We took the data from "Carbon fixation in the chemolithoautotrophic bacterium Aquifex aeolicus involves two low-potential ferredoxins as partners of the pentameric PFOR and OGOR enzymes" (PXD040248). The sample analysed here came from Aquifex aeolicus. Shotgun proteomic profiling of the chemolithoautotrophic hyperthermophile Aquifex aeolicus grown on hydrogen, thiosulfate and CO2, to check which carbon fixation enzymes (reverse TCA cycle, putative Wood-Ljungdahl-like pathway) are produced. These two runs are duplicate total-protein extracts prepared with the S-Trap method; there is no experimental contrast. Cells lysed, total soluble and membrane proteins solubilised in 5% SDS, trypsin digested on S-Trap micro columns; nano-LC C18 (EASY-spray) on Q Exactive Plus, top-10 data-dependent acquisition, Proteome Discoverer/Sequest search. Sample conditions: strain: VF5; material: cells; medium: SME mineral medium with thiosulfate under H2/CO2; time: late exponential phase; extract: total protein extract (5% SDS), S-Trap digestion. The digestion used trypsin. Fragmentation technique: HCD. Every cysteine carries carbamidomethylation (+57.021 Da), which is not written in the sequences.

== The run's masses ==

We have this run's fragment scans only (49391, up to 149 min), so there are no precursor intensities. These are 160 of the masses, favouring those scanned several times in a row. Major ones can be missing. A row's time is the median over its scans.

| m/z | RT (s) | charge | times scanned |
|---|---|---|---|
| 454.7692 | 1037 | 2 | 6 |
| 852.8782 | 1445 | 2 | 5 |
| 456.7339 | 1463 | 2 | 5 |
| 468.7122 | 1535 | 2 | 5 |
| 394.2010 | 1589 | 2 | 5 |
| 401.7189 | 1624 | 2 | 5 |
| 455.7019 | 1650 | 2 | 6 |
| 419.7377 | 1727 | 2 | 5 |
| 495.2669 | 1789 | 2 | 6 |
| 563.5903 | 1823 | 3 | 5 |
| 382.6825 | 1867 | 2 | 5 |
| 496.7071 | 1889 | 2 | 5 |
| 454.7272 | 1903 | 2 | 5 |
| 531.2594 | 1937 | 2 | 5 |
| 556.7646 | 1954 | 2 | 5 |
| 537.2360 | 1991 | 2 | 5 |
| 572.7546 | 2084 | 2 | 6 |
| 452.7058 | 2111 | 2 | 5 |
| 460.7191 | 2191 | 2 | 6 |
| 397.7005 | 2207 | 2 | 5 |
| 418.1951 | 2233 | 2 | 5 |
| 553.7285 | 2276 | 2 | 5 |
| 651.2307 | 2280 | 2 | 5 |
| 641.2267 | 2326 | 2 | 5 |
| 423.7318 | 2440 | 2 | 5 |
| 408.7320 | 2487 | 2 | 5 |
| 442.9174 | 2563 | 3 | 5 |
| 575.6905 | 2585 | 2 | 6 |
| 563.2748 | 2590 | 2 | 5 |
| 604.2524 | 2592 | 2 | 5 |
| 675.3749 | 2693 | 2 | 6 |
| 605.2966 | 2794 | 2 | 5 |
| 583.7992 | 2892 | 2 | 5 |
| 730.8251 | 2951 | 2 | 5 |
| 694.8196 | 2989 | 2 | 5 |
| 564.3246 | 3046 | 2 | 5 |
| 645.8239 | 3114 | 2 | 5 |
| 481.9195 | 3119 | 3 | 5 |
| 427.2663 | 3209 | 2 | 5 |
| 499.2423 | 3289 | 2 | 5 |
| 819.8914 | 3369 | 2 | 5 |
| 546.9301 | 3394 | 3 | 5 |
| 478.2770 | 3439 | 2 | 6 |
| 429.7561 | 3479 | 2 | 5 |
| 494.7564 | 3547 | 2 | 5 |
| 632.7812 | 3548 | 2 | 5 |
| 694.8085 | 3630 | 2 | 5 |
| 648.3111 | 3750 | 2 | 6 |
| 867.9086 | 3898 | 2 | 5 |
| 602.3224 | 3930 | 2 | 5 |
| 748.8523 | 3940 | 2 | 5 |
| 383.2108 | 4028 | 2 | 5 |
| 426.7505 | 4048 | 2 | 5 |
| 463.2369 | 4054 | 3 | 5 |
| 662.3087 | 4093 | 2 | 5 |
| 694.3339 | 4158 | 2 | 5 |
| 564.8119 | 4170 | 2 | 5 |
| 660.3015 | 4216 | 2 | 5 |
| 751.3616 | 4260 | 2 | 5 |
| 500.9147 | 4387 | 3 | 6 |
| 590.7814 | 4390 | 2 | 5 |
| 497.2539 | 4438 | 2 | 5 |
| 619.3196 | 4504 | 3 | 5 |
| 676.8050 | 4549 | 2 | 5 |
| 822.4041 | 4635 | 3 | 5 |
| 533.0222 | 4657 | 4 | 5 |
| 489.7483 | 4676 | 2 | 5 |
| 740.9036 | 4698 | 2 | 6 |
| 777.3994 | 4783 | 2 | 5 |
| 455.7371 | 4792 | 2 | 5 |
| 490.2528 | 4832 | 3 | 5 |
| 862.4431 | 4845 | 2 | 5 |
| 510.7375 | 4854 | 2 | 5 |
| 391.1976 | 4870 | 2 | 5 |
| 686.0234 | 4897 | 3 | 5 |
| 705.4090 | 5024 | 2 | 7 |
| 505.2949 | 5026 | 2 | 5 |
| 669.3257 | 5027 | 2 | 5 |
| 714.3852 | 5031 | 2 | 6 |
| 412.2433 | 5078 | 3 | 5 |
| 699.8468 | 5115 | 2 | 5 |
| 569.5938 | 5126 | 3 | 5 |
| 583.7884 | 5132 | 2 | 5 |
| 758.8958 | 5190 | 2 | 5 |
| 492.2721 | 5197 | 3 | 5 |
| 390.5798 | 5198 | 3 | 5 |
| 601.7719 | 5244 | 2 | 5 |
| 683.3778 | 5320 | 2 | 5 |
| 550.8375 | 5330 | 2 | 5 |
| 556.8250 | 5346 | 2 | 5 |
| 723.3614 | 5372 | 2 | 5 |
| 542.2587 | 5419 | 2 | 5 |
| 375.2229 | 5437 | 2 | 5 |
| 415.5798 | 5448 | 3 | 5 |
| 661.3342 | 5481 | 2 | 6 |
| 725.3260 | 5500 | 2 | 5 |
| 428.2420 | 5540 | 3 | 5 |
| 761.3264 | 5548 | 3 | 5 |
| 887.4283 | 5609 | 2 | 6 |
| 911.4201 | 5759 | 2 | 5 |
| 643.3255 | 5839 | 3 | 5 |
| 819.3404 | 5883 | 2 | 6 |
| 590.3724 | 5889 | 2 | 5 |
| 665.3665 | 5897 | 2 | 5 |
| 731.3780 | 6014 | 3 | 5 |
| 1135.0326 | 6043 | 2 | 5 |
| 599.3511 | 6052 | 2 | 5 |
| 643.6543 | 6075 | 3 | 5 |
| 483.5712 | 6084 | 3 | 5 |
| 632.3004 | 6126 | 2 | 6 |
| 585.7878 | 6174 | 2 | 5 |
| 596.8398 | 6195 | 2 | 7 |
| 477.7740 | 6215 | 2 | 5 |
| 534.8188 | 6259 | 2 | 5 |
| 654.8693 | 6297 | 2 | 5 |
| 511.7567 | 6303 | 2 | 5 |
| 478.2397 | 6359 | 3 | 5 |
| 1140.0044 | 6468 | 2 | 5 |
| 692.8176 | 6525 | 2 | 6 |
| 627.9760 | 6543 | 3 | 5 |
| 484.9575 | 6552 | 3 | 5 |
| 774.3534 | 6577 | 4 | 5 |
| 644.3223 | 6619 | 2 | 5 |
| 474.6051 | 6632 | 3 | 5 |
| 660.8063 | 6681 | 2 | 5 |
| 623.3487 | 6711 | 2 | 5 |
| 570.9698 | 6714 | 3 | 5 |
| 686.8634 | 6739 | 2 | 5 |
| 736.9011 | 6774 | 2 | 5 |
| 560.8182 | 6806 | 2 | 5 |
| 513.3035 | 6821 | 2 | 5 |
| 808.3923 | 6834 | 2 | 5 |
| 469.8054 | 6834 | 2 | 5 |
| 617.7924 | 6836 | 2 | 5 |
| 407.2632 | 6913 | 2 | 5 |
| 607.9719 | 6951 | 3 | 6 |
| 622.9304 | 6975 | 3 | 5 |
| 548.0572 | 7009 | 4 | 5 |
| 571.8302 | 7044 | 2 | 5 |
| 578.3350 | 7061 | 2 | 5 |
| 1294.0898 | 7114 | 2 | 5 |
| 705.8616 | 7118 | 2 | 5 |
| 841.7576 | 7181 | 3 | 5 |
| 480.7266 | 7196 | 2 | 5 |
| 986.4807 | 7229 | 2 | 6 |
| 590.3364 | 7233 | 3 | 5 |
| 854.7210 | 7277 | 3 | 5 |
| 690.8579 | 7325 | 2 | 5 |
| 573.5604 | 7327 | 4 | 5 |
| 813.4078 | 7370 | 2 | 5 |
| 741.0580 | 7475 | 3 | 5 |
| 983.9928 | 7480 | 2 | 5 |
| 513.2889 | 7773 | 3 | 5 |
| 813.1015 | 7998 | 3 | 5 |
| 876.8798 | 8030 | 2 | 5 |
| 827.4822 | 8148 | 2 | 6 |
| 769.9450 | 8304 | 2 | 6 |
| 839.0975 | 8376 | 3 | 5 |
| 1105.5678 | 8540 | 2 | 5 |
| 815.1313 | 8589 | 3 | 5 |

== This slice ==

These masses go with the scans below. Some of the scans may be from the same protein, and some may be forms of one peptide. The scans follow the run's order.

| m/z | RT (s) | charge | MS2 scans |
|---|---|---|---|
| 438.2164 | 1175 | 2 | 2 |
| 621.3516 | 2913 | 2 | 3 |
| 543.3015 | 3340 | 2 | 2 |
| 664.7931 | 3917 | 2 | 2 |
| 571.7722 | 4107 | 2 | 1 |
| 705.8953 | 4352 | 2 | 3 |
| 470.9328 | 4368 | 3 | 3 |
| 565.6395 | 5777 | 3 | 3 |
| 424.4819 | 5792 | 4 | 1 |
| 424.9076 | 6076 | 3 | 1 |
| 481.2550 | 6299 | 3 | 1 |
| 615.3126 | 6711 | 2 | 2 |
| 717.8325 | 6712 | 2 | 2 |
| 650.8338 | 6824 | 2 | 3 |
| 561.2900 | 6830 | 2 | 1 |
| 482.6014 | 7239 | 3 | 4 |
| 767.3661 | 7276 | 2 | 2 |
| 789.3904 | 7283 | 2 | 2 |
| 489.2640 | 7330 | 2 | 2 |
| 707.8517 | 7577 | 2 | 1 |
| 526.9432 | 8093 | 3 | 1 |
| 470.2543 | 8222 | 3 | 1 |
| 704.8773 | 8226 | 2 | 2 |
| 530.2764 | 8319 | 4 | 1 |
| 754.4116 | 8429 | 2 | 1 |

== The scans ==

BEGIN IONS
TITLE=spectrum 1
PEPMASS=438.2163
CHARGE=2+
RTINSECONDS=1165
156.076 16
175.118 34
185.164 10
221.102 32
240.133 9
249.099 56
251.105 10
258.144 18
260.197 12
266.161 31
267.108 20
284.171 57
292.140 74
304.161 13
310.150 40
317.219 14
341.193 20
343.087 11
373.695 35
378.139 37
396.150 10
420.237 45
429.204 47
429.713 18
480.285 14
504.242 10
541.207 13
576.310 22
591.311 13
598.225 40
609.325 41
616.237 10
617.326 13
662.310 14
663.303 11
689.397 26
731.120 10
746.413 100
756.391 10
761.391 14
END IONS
First choice: EHEYGIK - 99%
From: Probable inorganic carbon transporter subunit DabA (dabA, O67026)
Interpreted peaks:
260.20  y2
317.22  y3
480.29  y4
609.33  y5
373.70  y6²⁺
267.11  b2
396.15  b3
616.24  b5
591.31  y5-H2O
249.10  b2-H2O
378.14  b3-H2O
541.21  b4-H2O
598.23  b5-H2O

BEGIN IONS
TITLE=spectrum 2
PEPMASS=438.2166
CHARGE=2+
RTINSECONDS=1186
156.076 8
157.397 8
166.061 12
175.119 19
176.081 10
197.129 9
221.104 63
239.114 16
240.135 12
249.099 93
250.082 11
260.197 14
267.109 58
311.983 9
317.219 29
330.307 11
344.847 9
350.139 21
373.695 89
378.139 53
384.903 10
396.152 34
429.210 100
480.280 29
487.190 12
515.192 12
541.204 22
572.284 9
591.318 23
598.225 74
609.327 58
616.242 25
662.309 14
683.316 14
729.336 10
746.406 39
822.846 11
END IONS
The same precursor as scan 1 and at about the same time. The peaks in common include scan 1's b2, b3, b5, y2, y3, y4, y5 and y6²⁺.
First choice: EHEYGIK - 99%
From: Probable inorganic carbon transporter subunit DabA (dabA, O67026)
Interpreted peaks:
260.20  y2
317.22  y3
480.28  y4
609.33  y5
373.70  y6²⁺
267.11  b2
396.15  b3
616.24  b5
591.32  y5-H2O
249.10  b2-H2O
378.14  b3-H2O
541.20  b4-H2O
598.23  b5-H2O
239.11  a2
429.21  p-H2O²⁺

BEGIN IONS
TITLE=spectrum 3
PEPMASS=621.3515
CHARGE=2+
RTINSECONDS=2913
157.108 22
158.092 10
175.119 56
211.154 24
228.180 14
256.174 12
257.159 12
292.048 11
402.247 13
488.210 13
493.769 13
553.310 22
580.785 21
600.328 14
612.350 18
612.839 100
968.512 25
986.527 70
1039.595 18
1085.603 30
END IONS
First choice: RVPAELSSQVR - 99%
From: Probable inorganic carbon transporter subunit DabA (dabA, O67026)
Interpreted peaks:
175.12  y1
402.25  y3
986.53  y9
493.77  y9²⁺
1085.60  y10
256.17  b2
553.31  b5
968.51  b9
157.11  y1-H2O
158.09  y1-NH3
257.16  y2-NH3
228.18  a2
612.35  p-H2O²⁺
612.84  p-NH3²⁺

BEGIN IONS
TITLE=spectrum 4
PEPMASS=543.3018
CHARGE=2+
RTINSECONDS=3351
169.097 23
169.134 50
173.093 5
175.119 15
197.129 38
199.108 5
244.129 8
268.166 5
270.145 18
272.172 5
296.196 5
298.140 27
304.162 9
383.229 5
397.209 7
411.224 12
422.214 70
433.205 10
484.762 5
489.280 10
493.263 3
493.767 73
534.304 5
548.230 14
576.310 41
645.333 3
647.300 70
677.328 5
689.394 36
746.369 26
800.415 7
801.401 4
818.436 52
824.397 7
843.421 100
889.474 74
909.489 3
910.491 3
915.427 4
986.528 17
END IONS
Against scan 3, this peptide measures about 156.10 Da lighter. Shared peaks include scan 3's y1, y9 and y9²⁺. Shifted by that mass: scan 3's b5 to 397.21 (b4 here).
First choice: VPAELSSQVR - 99%
From: Probable inorganic carbon transporter subunit DabA (dabA, O67026)
Interpreted peaks:
175.12  y1
489.28  y4
576.31  y5
689.39  y6
818.44  y7
889.47  y8
986.53  y9
493.77  y9²⁺
197.13  b2
268.17  b3
397.21  b4
484.76  y9-H2O²⁺
169.13  a2
169.10  int. PA
298.14  int. PAE
411.22  int. PAEL

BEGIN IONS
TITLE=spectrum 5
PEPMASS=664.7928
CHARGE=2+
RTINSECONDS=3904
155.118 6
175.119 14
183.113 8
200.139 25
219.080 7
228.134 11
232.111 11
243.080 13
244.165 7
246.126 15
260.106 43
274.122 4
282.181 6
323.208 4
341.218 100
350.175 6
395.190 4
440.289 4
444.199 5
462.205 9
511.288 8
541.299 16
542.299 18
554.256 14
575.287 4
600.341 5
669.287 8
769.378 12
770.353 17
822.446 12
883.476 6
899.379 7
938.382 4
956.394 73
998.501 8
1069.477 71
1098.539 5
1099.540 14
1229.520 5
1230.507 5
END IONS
First choice: VCLGETDYSER - 99%
From: Probable inorganic carbon transporter subunit DabA (dabA, O67026)
Interpreted peaks:
175.12  y1
554.26  y4
669.29  y5
899.38  y7
956.39  y8
1069.48  y9
1229.52  y10
260.11  b2
938.38  b8
232.11  a2
246.13  int. CL-CO
274.12  int. CL

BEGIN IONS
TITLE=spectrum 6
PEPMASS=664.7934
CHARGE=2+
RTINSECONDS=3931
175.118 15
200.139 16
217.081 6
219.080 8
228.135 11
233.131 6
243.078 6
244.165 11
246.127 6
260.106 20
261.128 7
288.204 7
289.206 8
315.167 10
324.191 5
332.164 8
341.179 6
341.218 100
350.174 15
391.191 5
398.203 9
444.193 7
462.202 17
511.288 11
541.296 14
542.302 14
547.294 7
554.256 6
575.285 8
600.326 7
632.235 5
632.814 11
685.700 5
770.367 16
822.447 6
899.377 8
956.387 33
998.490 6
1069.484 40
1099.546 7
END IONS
Same precursor as scan 5 and at about the same time. The peaks in common include scan 5's b2, y1, y4, y7, y8 and y9.
First choice: VCLGETDYSER - 99%
From: Probable inorganic carbon transporter subunit DabA (dabA, O67026)
Interpreted peaks:
175.12  y1
391.19  y3
554.26  y4
899.38  y7
956.39  y8
1069.48  y9
260.11  b2

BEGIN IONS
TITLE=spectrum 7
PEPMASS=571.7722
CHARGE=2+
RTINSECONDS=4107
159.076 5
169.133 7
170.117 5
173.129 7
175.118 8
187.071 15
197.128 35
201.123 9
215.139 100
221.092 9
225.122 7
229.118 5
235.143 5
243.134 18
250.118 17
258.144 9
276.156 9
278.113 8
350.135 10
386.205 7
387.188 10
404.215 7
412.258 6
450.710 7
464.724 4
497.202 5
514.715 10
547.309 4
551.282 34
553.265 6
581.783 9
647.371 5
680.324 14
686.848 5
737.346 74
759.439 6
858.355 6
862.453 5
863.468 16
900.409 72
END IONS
First choice: EIYGEFQEK - 99%
From: Probable inorganic carbon transporter subunit DabA (dabA, O67026)
Interpreted peaks:
276.16  y2
404.22  y3
551.28  y4
680.32  y5
737.35  y6
900.41  y7
450.71  y7²⁺
243.13  b2
258.14  y2-H2O
386.21  y3-H2O
387.19  y3-NH3
225.12  b2-H2O
215.14  a2
159.08  int. GE-CO
187.07  int. GE
221.09  int. YG
350.14  int. YGE
497.20  int. YGEF

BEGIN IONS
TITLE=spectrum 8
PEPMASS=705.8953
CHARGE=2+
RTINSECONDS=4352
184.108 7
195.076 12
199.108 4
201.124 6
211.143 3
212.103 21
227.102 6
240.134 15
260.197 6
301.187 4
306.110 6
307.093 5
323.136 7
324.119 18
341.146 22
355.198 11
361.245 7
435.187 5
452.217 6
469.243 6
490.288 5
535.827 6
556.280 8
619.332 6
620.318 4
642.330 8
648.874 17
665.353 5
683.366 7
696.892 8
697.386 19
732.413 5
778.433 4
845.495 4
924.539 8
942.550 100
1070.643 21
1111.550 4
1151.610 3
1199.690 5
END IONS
First choice: NPEKPLLEETLK - 99%
From: Probable inorganic carbon transporter subunit DabA (dabA, O67026)
Interpreted peaks:
260.20  y2
361.25  y3
490.29  y4
619.33  y5
732.41  y6
845.50  y7
942.55  y8
1070.64  y9
535.83  y9²⁺
1199.69  y10
648.87  y11²⁺
212.10  b2
341.15  b3
469.24  b4
924.54  y8-H2O
195.08  b2-NH3
323.14  b3-H2O
324.12  b3-NH3
452.22  b4-NH3
184.11  a2
696.89  p-H2O²⁺
697.39  p-NH3²⁺
199.11  int. PE-CO
211.14  int. PL
227.10  int. PE
355.20  int. PEK
683.37  int. PLLEET

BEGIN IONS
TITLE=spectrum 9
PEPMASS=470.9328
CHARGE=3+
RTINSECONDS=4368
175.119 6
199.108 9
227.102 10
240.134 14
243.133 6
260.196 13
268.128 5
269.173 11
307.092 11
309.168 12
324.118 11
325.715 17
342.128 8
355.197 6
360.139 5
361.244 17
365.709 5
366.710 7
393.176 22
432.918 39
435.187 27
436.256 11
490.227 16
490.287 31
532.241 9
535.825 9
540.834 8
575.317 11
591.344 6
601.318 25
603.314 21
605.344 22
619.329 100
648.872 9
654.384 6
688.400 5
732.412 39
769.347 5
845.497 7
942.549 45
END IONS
Same neutral mass as scan 8, at another charge and at about the same time. Recurring here: scan 8's y3, y4, y5, y6, y7, y8, y9²⁺ and y11²⁺.
First choice: NPEKPLLEETLK - 99%
From: Probable inorganic carbon transporter subunit DabA (dabA, O67026)
Interpreted peaks:
260.20  y2
361.24  y3
490.29  y4
619.33  y5
732.41  y6
366.71  y6²⁺
845.50  y7
942.55  y8
535.83  y9²⁺
648.87  y11²⁺
432.92  y11³⁺
601.32  y5-H2O
591.34  y10-H2O²⁺
324.12  b3-NH3
199.11  int. PE-CO
227.10  int. PE
243.13  int. LE
342.13  int. EET-H2O
355.20  int. PEK
360.14  int. EET

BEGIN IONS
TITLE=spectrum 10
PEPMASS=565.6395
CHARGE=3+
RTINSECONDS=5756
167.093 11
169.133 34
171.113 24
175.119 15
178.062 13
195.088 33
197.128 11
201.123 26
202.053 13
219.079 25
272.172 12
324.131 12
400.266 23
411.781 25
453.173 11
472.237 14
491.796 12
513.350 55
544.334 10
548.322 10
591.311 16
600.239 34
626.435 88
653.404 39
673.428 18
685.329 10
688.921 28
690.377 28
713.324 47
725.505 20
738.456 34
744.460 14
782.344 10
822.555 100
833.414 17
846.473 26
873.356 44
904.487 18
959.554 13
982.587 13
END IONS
First choice: GHEEFLCPVLIKPR - 99%
From: Probable inorganic carbon transporter subunit DabA (dabA, O67026)
Interpreted peaks:
175.12  y1
272.17  y2
400.27  y3
513.35  y4
626.44  y5
725.51  y6
822.56  y7
411.78  y7²⁺
982.59  y8
491.80  y8²⁺
195.09  b2
324.13  b3
453.17  b4
600.24  b5
713.32  b6
873.36  b7
167.09  a2
685.33  a6
169.13  int. PV-CO
197.13  int. PV

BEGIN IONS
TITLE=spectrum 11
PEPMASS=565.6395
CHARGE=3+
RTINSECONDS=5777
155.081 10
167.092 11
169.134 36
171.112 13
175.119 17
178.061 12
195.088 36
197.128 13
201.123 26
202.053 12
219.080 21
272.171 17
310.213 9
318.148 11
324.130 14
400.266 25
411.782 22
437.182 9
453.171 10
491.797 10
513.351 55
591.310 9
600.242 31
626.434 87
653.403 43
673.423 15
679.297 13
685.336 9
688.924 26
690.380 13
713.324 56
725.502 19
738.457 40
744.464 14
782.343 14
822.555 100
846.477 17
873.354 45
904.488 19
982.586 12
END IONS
The same precursor as scan 10 and at about the same time. The peaks in common include scan 10's y3, y4, y5, y6, y7, y7²⁺, y8 and y8²⁺.
First choice: GHEEFLCPVLIKPR - 99%
From: Probable inorganic carbon transporter subunit DabA (dabA, O67026)
Interpreted peaks:
175.12  y1
272.17  y2
400.27  y3
513.35  y4
626.43  y5
725.50  y6
822.56  y7
411.78  y7²⁺
982.59  y8
491.80  y8²⁺
195.09  b2
324.13  b3
453.17  b4
600.24  b5
713.32  b6
873.35  b7
437.18  b7²⁺
167.09  a2
169.13  int. PV-CO
197.13  int. PV
310.21  int. PVL

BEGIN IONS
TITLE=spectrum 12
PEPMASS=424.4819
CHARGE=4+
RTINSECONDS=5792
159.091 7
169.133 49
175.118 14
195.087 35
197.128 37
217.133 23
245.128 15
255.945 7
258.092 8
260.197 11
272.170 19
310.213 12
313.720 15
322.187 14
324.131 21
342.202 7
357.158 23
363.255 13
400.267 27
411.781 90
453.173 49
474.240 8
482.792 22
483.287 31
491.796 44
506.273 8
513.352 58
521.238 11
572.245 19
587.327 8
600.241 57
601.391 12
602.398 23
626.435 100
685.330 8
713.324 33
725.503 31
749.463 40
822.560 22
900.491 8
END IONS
Same neutral mass as scan 10, in a different charge state. The peaks in common include scan 10's y2, y3, y4, y5, y6, y7, y7²⁺ and y8²⁺.
First choice: GHEEFLCPVLIKPR - 99%
From: Probable inorganic carbon transporter subunit DabA (dabA, O67026)
Interpreted peaks:
175.12  y1
272.17  y2
400.27  y3
513.35  y4
626.44  y5
313.72  y5²⁺
725.50  y6
363.26  y6²⁺
822.56  y7
411.78  y7²⁺
491.80  y8²⁺
195.09  b2
324.13  b3
453.17  b4
600.24  b5
713.32  b6
483.29  y8-NH3²⁺
572.25  a5
685.33  a6
169.13  int. PV-CO
197.13  int. PV
258.09  int. CP
310.21  int. PVL
357.16  int. CPV

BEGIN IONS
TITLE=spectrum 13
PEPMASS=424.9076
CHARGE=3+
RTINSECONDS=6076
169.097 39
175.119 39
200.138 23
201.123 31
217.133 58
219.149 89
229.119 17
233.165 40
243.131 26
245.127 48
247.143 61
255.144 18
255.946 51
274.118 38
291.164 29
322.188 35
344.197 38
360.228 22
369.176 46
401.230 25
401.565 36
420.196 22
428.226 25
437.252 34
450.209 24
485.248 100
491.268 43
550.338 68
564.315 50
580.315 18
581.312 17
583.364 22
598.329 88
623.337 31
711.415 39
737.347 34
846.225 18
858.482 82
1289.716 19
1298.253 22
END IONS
First choice: APFVFIIGHGSK - 99%
From: Probable inorganic carbon transporter subunit DabA (dabA, O67026)
Interpreted peaks:
291.16  y3
428.23  y4
485.25  y5
243.13  y5²⁺
598.33  y6
711.42  y7
858.48  y8
401.23  y11³⁺
169.10  b2
580.32  y6-H2O
581.31  y6-NH3
344.20  int. PFV
360.23  int. VFI
491.27  int. PFVF
401.57  y11³⁺+i

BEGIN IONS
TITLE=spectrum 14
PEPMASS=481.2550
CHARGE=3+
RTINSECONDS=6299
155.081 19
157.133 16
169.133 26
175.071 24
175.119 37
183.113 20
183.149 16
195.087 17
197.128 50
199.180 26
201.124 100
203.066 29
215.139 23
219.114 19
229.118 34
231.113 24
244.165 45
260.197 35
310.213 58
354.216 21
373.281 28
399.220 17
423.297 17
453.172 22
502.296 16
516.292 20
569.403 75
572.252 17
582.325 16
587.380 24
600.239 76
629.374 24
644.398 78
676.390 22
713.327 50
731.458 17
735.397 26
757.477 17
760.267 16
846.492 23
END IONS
Against scan 10, this peptide measures about 253.15 Da lighter. Recurring here: that scan's b2, b4, b5 and b6. Moved by the same mass: scan 10's y4 to 260.20 (y2 here), y5 to 373.28 (y3 here), y7 to 569.40 (y5 here).
First choice: GHEEFLCPVLIK - 99%
From: Probable inorganic carbon transporter subunit DabA (dabA, O67026)
Interpreted peaks:
260.20  y2
373.28  y3
569.40  y5
195.09  b2
453.17  b4
600.24  b5
713.33  b6
310.21  int. PVL
423.30  int. PVLI

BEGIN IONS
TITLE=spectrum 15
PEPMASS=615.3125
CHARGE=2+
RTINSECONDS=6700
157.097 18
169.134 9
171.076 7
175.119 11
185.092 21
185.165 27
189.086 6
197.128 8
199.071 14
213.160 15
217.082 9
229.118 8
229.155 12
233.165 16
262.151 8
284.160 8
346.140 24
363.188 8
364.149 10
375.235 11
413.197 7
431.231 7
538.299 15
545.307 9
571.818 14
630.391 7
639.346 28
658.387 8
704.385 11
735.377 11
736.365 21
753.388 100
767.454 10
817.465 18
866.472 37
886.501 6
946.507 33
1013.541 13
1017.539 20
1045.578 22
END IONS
First choice: ESFINTYLSR - 99%
From: Probable inorganic carbon transporter subunit DabA (dabA, O67026)
Interpreted peaks:
175.12  y1
262.15  y2
375.24  y3
538.30  y4
639.35  y5
753.39  y6
866.47  y7
1013.54  y8
217.08  b2
364.15  b3
735.38  y6-H2O
736.37  y6-NH3
199.07  b2-H2O
346.14  b3-H2O
189.09  a2

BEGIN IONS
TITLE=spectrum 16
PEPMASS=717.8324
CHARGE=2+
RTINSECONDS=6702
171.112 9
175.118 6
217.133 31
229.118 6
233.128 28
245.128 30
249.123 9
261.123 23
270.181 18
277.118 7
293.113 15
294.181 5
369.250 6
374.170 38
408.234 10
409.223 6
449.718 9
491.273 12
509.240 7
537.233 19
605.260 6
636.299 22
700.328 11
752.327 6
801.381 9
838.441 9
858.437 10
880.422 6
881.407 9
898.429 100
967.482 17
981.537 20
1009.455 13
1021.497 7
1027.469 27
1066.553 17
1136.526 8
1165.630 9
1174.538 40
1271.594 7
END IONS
First choice: YPFEPTYENFK - 99%
From: Probable inorganic carbon transporter subunit DabA (dabA, O67026)
Interpreted peaks:
294.18  y2
700.33  y5
801.38  y6
898.43  y7
449.72  y7²⁺
1027.47  y8
1174.54  y9
1271.59  y10
636.30  y10²⁺
261.12  b2
537.23  b4
880.42  y7-H2O
881.41  y7-NH3
1009.46  y8-H2O
233.13  a2
509.24  a4
217.13  int. PF-CO
245.13  int. PF
249.12  int. FE-CO
277.12  int. FE
293.11  int. YE
374.17  int. PFE
605.26  int. PTYEN
752.33  int. PTYENF

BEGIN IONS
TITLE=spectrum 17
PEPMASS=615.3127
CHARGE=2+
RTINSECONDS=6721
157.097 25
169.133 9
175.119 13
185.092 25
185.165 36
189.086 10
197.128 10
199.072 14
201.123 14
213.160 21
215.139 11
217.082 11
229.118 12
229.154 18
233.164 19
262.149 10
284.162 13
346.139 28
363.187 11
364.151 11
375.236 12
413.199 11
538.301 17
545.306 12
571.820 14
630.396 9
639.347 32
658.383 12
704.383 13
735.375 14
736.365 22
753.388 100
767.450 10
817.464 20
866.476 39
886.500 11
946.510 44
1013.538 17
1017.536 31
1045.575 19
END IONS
Same precursor as scan 15 and at about the same time. Shared peaks include scan 15's y1, y2, y3, y4, y5, y6, y7 and y8.
First choice: ESFINTYLSR - 99%
From: Probable inorganic carbon transporter subunit DabA (dabA, O67026)
Interpreted peaks:
175.12  y1
262.15  y2
375.24  y3
538.30  y4
639.35  y5
753.39  y6
866.48  y7
1013.54  y8
217.08  b2
364.15  b3
735.38  y6-H2O
736.37  y6-NH3
199.07  b2-H2O
346.14  b3-H2O
189.09  a2
201.12  int. LS

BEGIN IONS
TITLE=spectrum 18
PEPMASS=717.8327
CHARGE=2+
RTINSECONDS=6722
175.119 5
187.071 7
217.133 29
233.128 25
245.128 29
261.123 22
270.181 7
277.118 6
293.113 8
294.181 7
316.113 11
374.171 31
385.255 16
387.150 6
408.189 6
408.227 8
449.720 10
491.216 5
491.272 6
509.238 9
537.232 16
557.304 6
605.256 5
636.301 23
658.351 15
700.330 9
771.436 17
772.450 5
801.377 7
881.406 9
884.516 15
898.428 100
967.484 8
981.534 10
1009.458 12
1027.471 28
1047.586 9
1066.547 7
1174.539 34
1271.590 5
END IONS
The same precursor as scan 16 and at about the same time. The peaks in common include scan 16's y5, y6, y7, y7²⁺, y8, y9, y10 and y10²⁺.
First choice: YPFEPTYENFK - 99%
From: Probable inorganic carbon transporter subunit DabA (dabA, O67026)
Interpreted peaks:
294.18  y2
408.23  y3
700.33  y5
801.38  y6
898.43  y7
449.72  y7²⁺
1027.47  y8
1174.54  y9
1271.59  y10
636.30  y10²⁺
261.12  b2
408.19  b3
537.23  b4
881.41  y7-NH3
1009.46  y8-H2O
233.13  a2
509.24  a4
217.13  int. PF-CO
245.13  int. PF
277.12  int. FE
293.11  int. YE
374.17  int. PFE
491.22  int. EPTY
605.26  int. PTYEN

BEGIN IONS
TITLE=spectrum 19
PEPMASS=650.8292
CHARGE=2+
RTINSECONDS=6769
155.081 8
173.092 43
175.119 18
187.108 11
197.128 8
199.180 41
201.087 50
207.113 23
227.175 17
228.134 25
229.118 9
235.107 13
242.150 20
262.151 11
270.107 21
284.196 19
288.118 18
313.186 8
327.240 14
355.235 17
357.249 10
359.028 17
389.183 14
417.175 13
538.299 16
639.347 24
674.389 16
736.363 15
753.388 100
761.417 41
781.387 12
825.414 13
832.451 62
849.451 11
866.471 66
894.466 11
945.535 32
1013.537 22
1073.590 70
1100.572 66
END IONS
Against scan 17, the neutral mass is about 71.03 Da heavier. Recurring here: that scan's y1, y2, y4, y5, y6, y7 and y8. Moved by the same mass: that scan's b2 to 288.12 (b3 here).
First choice: AESFINTYLSR - 99%
From: Probable inorganic carbon transporter subunit DabA (dabA, O67026)
Interpreted peaks:
175.12  y1
262.15  y2
538.30  y4
639.35  y5
753.39  y6
866.47  y7
1013.54  y8
1100.57  y9
201.09  b2
288.12  b3
736.36  y6-NH3
849.45  y7-NH3
270.11  b3-H2O
417.18  b4-H2O
173.09  a2
207.11  int. SF-CO
228.13  int. IN
235.11  int. SF

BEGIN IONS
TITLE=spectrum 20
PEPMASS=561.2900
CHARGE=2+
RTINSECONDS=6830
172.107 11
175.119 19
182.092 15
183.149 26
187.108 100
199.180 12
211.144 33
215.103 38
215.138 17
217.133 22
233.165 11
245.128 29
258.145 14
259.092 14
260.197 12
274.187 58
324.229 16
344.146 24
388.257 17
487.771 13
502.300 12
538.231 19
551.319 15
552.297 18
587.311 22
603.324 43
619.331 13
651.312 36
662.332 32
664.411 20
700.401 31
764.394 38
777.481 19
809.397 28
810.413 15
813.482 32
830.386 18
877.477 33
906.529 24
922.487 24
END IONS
First choice: QALFCIDVR - 99%
From: Probable inorganic carbon transporter subunit DabA (dabA, O67026)
Interpreted peaks:
175.12  y1
274.19  y2
502.30  y4
662.33  y5
809.40  y6
922.49  y7
182.09  b2-H2O
830.39  b7-H2O
172.11  a2
552.30  p-H2O²⁺

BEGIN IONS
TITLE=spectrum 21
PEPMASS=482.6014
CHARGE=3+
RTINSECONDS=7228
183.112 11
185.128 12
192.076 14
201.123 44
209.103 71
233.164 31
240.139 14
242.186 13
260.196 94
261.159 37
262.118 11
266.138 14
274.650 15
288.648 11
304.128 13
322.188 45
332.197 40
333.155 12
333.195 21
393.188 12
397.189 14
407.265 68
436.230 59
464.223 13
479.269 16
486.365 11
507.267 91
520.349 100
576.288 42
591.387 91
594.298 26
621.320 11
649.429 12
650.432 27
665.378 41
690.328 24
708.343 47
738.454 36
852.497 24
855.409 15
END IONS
First choice: AHINASNFALFLK - 99%
From: Probable inorganic carbon transporter subunit DabA (dabA, O67026)
Interpreted peaks:
260.20  y2
407.27  y3
520.35  y4
591.39  y5
738.45  y6
852.50  y7
209.10  b2
322.19  b3
436.23  b4
507.27  b5
594.30  b6
708.34  b7
855.41  b8
242.19  y2-H2O
576.29  b6-H2O
288.65  b6-H2O²⁺
690.33  b7-H2O
479.27  a5
185.13  int. AL
233.16  int. LF-CO
261.16  int. LF
262.12  int. NF
332.20  int. FAL
333.16  int. NFA

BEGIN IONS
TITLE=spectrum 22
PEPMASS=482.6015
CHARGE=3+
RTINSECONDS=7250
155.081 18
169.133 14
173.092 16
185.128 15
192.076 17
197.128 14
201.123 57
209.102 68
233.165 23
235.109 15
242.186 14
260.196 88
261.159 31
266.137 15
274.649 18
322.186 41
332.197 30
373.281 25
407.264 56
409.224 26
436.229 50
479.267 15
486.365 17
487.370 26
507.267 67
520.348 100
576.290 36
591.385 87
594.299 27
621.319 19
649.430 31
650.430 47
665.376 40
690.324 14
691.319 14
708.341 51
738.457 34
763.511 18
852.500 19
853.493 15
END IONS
The same precursor as scan 21 and at about the same time. Recurring here: that scan's b6, b7, y2, y3, y4, y5, y6 and y7.
First choice: AHINASNFALFLK - 99%
From: Probable inorganic carbon transporter subunit DabA (dabA, O67026)
Interpreted peaks:
260.20  y2
407.26  y3
520.35  y4
591.39  y5
738.46  y6
852.50  y7
209.10  b2
322.19  b3
436.23  b4
507.27  b5
594.30  b6
708.34  b7
242.19  y2-H2O
576.29  b6-H2O
690.32  b7-H2O
691.32  b7-NH3
185.13  int. AL
233.17  int. LF-CO
261.16  int. LF
332.20  int. FAL
479.27  int. FALF

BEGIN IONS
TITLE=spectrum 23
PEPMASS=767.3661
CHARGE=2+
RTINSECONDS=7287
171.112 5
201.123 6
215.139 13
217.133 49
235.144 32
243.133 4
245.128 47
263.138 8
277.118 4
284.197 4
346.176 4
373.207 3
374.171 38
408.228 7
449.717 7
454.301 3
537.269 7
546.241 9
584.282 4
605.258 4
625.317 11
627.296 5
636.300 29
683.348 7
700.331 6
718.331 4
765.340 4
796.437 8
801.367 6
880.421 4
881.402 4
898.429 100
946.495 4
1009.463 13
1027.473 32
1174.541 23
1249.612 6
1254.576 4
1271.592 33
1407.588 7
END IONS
Against scan 18, this peptide measures about 99.07 Da heavier. The peaks in common include scan 18's y3, y5, y6, y7, y7²⁺, y8, y9 and y10. Shifted by that mass: that scan's b4 to 636.30 (b5 here).
First choice: VYPFEPTYENFK - 99%
From: Probable inorganic carbon transporter subunit DabA (dabA, O67026)
Interpreted peaks:
408.23  y3
537.27  y4
700.33  y5
801.37  y6
898.43  y7
449.72  y7²⁺
1027.47  y8
1174.54  y9
1271.59  y10
263.14  b2
636.30  b5
880.42  y7-H2O
881.40  y7-NH3
1009.46  y8-H2O
1254.58  y10-NH3
627.30  y10-H2O²⁺
245.13  b2-H2O
235.14  a2
277.12  int. FE
374.17  int. PFE
605.26  int. PTYEN
Likely also present: HFEGLVIVPTEDEACAGCGIK (3+), giving b5 584.28, b6 683.35, y7 765.34, b7 796.44, y13 1407.59

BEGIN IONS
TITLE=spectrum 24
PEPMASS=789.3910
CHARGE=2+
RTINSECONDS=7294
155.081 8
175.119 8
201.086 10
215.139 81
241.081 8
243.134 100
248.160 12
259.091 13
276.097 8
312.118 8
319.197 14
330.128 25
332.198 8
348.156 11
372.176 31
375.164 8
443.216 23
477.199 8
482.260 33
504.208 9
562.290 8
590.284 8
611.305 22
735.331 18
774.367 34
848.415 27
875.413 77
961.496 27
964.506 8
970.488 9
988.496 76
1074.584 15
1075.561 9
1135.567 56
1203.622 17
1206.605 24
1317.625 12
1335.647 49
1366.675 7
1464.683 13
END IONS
First choice: IEEAFLTYEYATK - 99%
From: Probable inorganic carbon transporter subunit DabA (dabA, O67026)
Interpreted peaks:
248.16  y2
319.20  y3
482.26  y4
611.31  y5
774.37  y6
875.41  y7
988.50  y8
1135.57  y9
1206.61  y10
1335.65  y11
1464.68  y12
243.13  b2
372.18  b3
443.22  b4
590.28  b5
970.49  y8-H2O
1317.63  y11-H2O
215.14  a2
562.29  a5
201.09  int. EA
241.08  int. EE-H2O
259.09  int. EE
312.12  int. EEA-H2O
330.13  int. EEA
332.20  int. AFL
348.16  int. EAF
477.20  int. EEAF

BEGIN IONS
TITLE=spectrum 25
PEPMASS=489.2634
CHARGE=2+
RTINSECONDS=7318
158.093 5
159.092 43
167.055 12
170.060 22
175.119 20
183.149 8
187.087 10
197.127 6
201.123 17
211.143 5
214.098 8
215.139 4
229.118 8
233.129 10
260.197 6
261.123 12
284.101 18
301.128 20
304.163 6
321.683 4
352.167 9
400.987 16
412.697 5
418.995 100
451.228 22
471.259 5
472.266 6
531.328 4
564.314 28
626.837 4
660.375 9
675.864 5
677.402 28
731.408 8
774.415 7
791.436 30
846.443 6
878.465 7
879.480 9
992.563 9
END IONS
First choice: WNILFER - 99%
From: Probable inorganic carbon transporter subunit DabA (dabA, O67026)
Interpreted peaks:
175.12  y1
304.16  y2
451.23  y3
564.31  y4
677.40  y5
791.44  y6
301.13  b2
158.09  y1-NH3
660.38  y5-NH3
774.42  y6-NH3
284.10  b2-NH3
159.09  imm(W)

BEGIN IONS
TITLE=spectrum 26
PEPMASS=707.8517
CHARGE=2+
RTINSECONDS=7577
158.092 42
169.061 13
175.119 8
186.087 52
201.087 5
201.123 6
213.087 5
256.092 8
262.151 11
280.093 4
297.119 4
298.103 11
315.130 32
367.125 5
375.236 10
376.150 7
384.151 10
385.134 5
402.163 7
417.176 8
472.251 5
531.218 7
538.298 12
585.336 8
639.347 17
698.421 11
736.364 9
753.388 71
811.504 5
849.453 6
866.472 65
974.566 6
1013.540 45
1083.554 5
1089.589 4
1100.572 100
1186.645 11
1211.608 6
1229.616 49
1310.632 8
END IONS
Relative to scan 19, this peptide measures about 114.05 Da heavier. Shared peaks include that scan's y1, y2, y4, y5, y6, y7, y8 and y9. Shifted by that mass: scan 19's b2 to 315.13 (b3 here), b3 to 402.16 (b4 here).
First choice: NAESFINTYLSR - 99%
From: Probable inorganic carbon transporter subunit DabA (dabA, O67026)
Interpreted peaks:
175.12  y1
262.15  y2
375.24  y3
538.30  y4
639.35  y5
753.39  y6
866.47  y7
1013.54  y8
1100.57  y9
1229.62  y10
186.09  b2
315.13  b3
402.16  b4
736.36  y6-NH3
849.45  y7-NH3
1083.55  y9-NH3
1211.61  y10-H2O
169.06  b2-NH3
297.12  b3-H2O
298.10  b3-NH3
384.15  b4-H2O
385.13  b4-NH3
531.22  b5-H2O
158.09  a2
201.09  int. AE
201.12  int. LS

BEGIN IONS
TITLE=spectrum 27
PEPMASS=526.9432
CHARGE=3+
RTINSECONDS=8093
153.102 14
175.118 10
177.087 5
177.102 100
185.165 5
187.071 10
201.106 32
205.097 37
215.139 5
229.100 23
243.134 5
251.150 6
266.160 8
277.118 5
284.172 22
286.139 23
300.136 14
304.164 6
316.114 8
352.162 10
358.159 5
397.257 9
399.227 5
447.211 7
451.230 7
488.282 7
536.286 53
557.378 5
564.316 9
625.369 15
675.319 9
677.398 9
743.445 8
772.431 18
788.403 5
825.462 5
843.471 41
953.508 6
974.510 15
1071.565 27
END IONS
First choice: GFFGVPMAFVEIHK - 99%
From: Probable inorganic carbon transporter subunit DabA (dabA, O67026)
Interpreted peaks:
284.17  y2
397.26  y3
625.37  y5
772.43  y6
843.47  y7
974.51  y8
1071.57  y9
536.29  y9²⁺
205.10  b2
352.16  b3
266.16  y2-H2O
825.46  y7-H2O
177.10  a2
201.11  int. PM-CO
215.14  int. EI-CO
229.10  int. PM
243.13  int. EI
251.15  int. IH
300.14  int. PMA
304.16  int. FGV
675.32  int. PMAFVE

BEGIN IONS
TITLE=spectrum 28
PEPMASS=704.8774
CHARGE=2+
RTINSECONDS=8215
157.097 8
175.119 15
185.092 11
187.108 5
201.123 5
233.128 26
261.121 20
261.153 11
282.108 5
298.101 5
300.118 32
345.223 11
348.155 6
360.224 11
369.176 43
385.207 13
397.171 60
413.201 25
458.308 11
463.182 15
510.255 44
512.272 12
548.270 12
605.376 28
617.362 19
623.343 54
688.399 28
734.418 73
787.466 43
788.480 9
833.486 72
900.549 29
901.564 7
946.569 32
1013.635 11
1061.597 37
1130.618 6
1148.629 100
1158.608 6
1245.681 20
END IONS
First choice: YPSDLVEFLAVR - 99%
From: Probable inorganic carbon transporter subunit DabA (dabA, O67026)
Interpreted peaks:
175.12  y1
345.22  y3
458.31  y4
605.38  y5
734.42  y6
833.49  y7
946.57  y8
1061.60  y9
1148.63  y10
1245.68  y11
623.34  y11²⁺
261.12  b2
348.16  b3
463.18  b4
1130.62  y10-H2O
233.13  a2
157.10  int. PS-CO
185.09  int. PS
282.11  int. PSD-H2O
300.12  int. PSD
413.20  int. PSDL
512.27  int. PSDLV

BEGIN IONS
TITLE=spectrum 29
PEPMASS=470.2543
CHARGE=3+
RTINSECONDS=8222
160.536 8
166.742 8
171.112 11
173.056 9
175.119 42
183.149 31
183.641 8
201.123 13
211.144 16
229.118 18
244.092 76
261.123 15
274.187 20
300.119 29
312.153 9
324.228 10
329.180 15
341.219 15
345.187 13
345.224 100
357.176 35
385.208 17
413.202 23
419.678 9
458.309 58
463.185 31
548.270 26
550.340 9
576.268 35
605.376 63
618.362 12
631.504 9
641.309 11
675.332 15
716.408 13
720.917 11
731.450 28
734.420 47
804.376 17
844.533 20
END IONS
Same neutral mass as scan 28, at another charge and at about the same time. Shared peaks include scan 28's b2, b4, y1, y3, y4, y5 and y6.
First choice: YPSDLVEFLAVR - 99%
From: Probable inorganic carbon transporter subunit DabA (dabA, O67026)
Interpreted peaks:
175.12  y1
274.19  y2
345.22  y3
458.31  y4
605.38  y5
734.42  y6
261.12  b2
463.19  b4
576.27  b5
675.33  b6
804.38  b7
716.41  y6-H2O
548.27  a5
171.11  int. AV
201.12  int. DL-CO
229.12  int. DL
300.12  int. PSD
413.20  int. PSDL
641.31  int. PSDLVE

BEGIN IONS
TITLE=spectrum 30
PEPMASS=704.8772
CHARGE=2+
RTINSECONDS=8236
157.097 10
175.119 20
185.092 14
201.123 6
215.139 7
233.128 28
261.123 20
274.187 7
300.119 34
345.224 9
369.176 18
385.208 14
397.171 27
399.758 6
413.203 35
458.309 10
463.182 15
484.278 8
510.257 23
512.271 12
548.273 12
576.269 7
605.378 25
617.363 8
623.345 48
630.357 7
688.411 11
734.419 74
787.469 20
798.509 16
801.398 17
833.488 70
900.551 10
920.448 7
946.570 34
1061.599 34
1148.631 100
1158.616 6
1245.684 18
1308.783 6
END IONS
Same precursor as scan 28 and at about the same time. Shared peaks include that scan's y5, y6, y7, y8, y9, y10, y11 and y11²⁺.
First choice: YPSDLVEFLAVR - 99%
From: Probable inorganic carbon transporter subunit DabA (dabA, O67026)
Interpreted peaks:
175.12  y1
274.19  y2
345.22  y3
458.31  y4
605.38  y5
734.42  y6
833.49  y7
946.57  y8
1061.60  y9
1148.63  y10
1245.68  y11
623.35  y11²⁺
261.12  b2
463.18  b4
576.27  b5
233.13  a2
548.27  a5
157.10  int. PS-CO
185.09  int. PS
300.12  int. PSD
413.20  int. PSDL
512.27  int. PSDLV

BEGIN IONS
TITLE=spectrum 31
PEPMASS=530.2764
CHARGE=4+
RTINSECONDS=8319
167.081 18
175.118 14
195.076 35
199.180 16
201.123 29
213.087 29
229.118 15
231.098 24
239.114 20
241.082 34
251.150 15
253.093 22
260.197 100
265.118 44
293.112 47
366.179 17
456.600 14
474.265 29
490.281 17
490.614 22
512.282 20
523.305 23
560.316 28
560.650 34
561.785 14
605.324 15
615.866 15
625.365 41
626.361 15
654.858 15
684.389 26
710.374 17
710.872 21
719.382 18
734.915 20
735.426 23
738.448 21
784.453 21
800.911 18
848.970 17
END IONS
First choice: EEYEVTHLLEHILHDLK - 99%
From: Probable inorganic carbon transporter subunit DabA (dabA, O67026)
Interpreted peaks:
260.20  y2
512.28  y4
625.37  y5
738.45  y6
615.87  y10²⁺
684.39  y11²⁺
456.60  y11³⁺
734.92  y12²⁺
490.28  y12³⁺
784.45  y13²⁺
523.31  y13³⁺
848.97  y14²⁺
241.08  b2-H2O
231.10  a2
201.12  int. VT
229.12  int. EV
239.11  int. TH
251.15  int. HL
253.09  int. HD
265.12  int. EY-CO
293.11  int. EY
366.18  int. LHD
490.61  y12³⁺+i

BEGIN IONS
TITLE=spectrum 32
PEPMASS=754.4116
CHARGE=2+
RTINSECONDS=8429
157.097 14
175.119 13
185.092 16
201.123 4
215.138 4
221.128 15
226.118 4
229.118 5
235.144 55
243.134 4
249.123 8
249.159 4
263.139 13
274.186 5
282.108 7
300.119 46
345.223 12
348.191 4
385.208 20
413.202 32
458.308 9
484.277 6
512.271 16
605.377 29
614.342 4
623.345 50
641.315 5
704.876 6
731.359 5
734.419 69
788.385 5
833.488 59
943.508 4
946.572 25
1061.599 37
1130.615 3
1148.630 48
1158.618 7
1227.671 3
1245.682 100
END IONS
Compared with scan 29, this peptide measures about 99.07 Da heavier. The peaks in common include that scan's y1, y2, y3, y4, y5 and y6.
First choice: VYPSDLVEFLAVR - 99%
From: Probable inorganic carbon transporter subunit DabA (dabA, O67026)
Interpreted peaks:
175.12  y1
274.19  y2
345.22  y3
458.31  y4
605.38  y5
734.42  y6
833.49  y7
946.57  y8
1061.60  y9
1148.63  y10
1245.68  y11
623.35  y11²⁺
704.88  y12²⁺
263.14  b2
1130.62  y10-H2O
1227.67  y11-H2O
614.34  y11-H2O²⁺
235.14  a2
157.10  int. PS-CO
185.09  int. PS
201.12  int. DL-CO
229.12  int. DL
282.11  int. PSD-H2O
300.12  int. PSD
413.20  int. PSDL
512.27  int. PSDLV
641.32  int. PSDLVE

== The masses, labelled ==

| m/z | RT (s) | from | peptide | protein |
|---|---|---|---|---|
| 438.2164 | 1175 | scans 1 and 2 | EHEYGIK | dabA |
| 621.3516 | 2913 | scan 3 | RVPAELSSQVR | dabA |
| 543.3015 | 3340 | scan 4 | VPAELSSQVR | dabA |
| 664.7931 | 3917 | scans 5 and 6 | VCLGETDYSER | dabA |
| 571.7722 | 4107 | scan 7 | EIYGEFQEK | dabA |
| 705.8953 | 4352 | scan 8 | NPEKPLLEETLK | dabA |
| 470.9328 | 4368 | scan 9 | NPEKPLLEETLK | dabA |
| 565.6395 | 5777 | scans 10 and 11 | GHEEFLCPVLIKPR | dabA |
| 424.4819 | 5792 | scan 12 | GHEEFLCPVLIKPR | dabA |
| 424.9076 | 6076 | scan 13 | APFVFIIGHGSK | dabA |
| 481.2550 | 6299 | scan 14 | GHEEFLCPVLIK | dabA |
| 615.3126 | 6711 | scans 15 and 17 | ESFINTYLSR | dabA |
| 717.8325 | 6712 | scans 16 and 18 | YPFEPTYENFK | dabA |
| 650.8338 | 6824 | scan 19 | AESFINTYLSR | dabA |
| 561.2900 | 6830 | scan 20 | QALFCIDVR | dabA |
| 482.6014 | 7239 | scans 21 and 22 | AHINASNFALFLK | dabA |
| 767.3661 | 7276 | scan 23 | VYPFEPTYENFK | dabA |
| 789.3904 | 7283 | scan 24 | IEEAFLTYEYATK | dabA |
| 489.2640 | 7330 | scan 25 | WNILFER | dabA |
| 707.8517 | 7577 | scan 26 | NAESFINTYLSR | dabA |
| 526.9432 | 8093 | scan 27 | GFFGVPMAFVEIHK | dabA |
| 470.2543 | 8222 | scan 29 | YPSDLVEFLAVR | dabA |
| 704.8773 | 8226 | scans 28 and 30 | YPSDLVEFLAVR | dabA |
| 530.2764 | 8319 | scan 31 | EEYEVTHLLEHILHDLK | dabA |
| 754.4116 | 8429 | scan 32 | VYPSDLVEFLAVR | dabA |

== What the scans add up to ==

- Scans 1, 2, 3, 4, 5, 6, 7, 8, 9, 10, 11, 12, 13, 14, 15, 16, 17, 18, 19, 20, 21, 22, 23, 24, 25, 26, 27, 28, 29, 30, 31 and 32: 22 peptides of Probable inorganic carbon transporter subunit DabA (dabA, O67026). These scans cover residues 279-291, 305-316, 323-346, 351-362, 364-376, 396-404, 438-446, 467-494, 506-522, 596-625, 654-660 and 688-699 of its 1007 residues.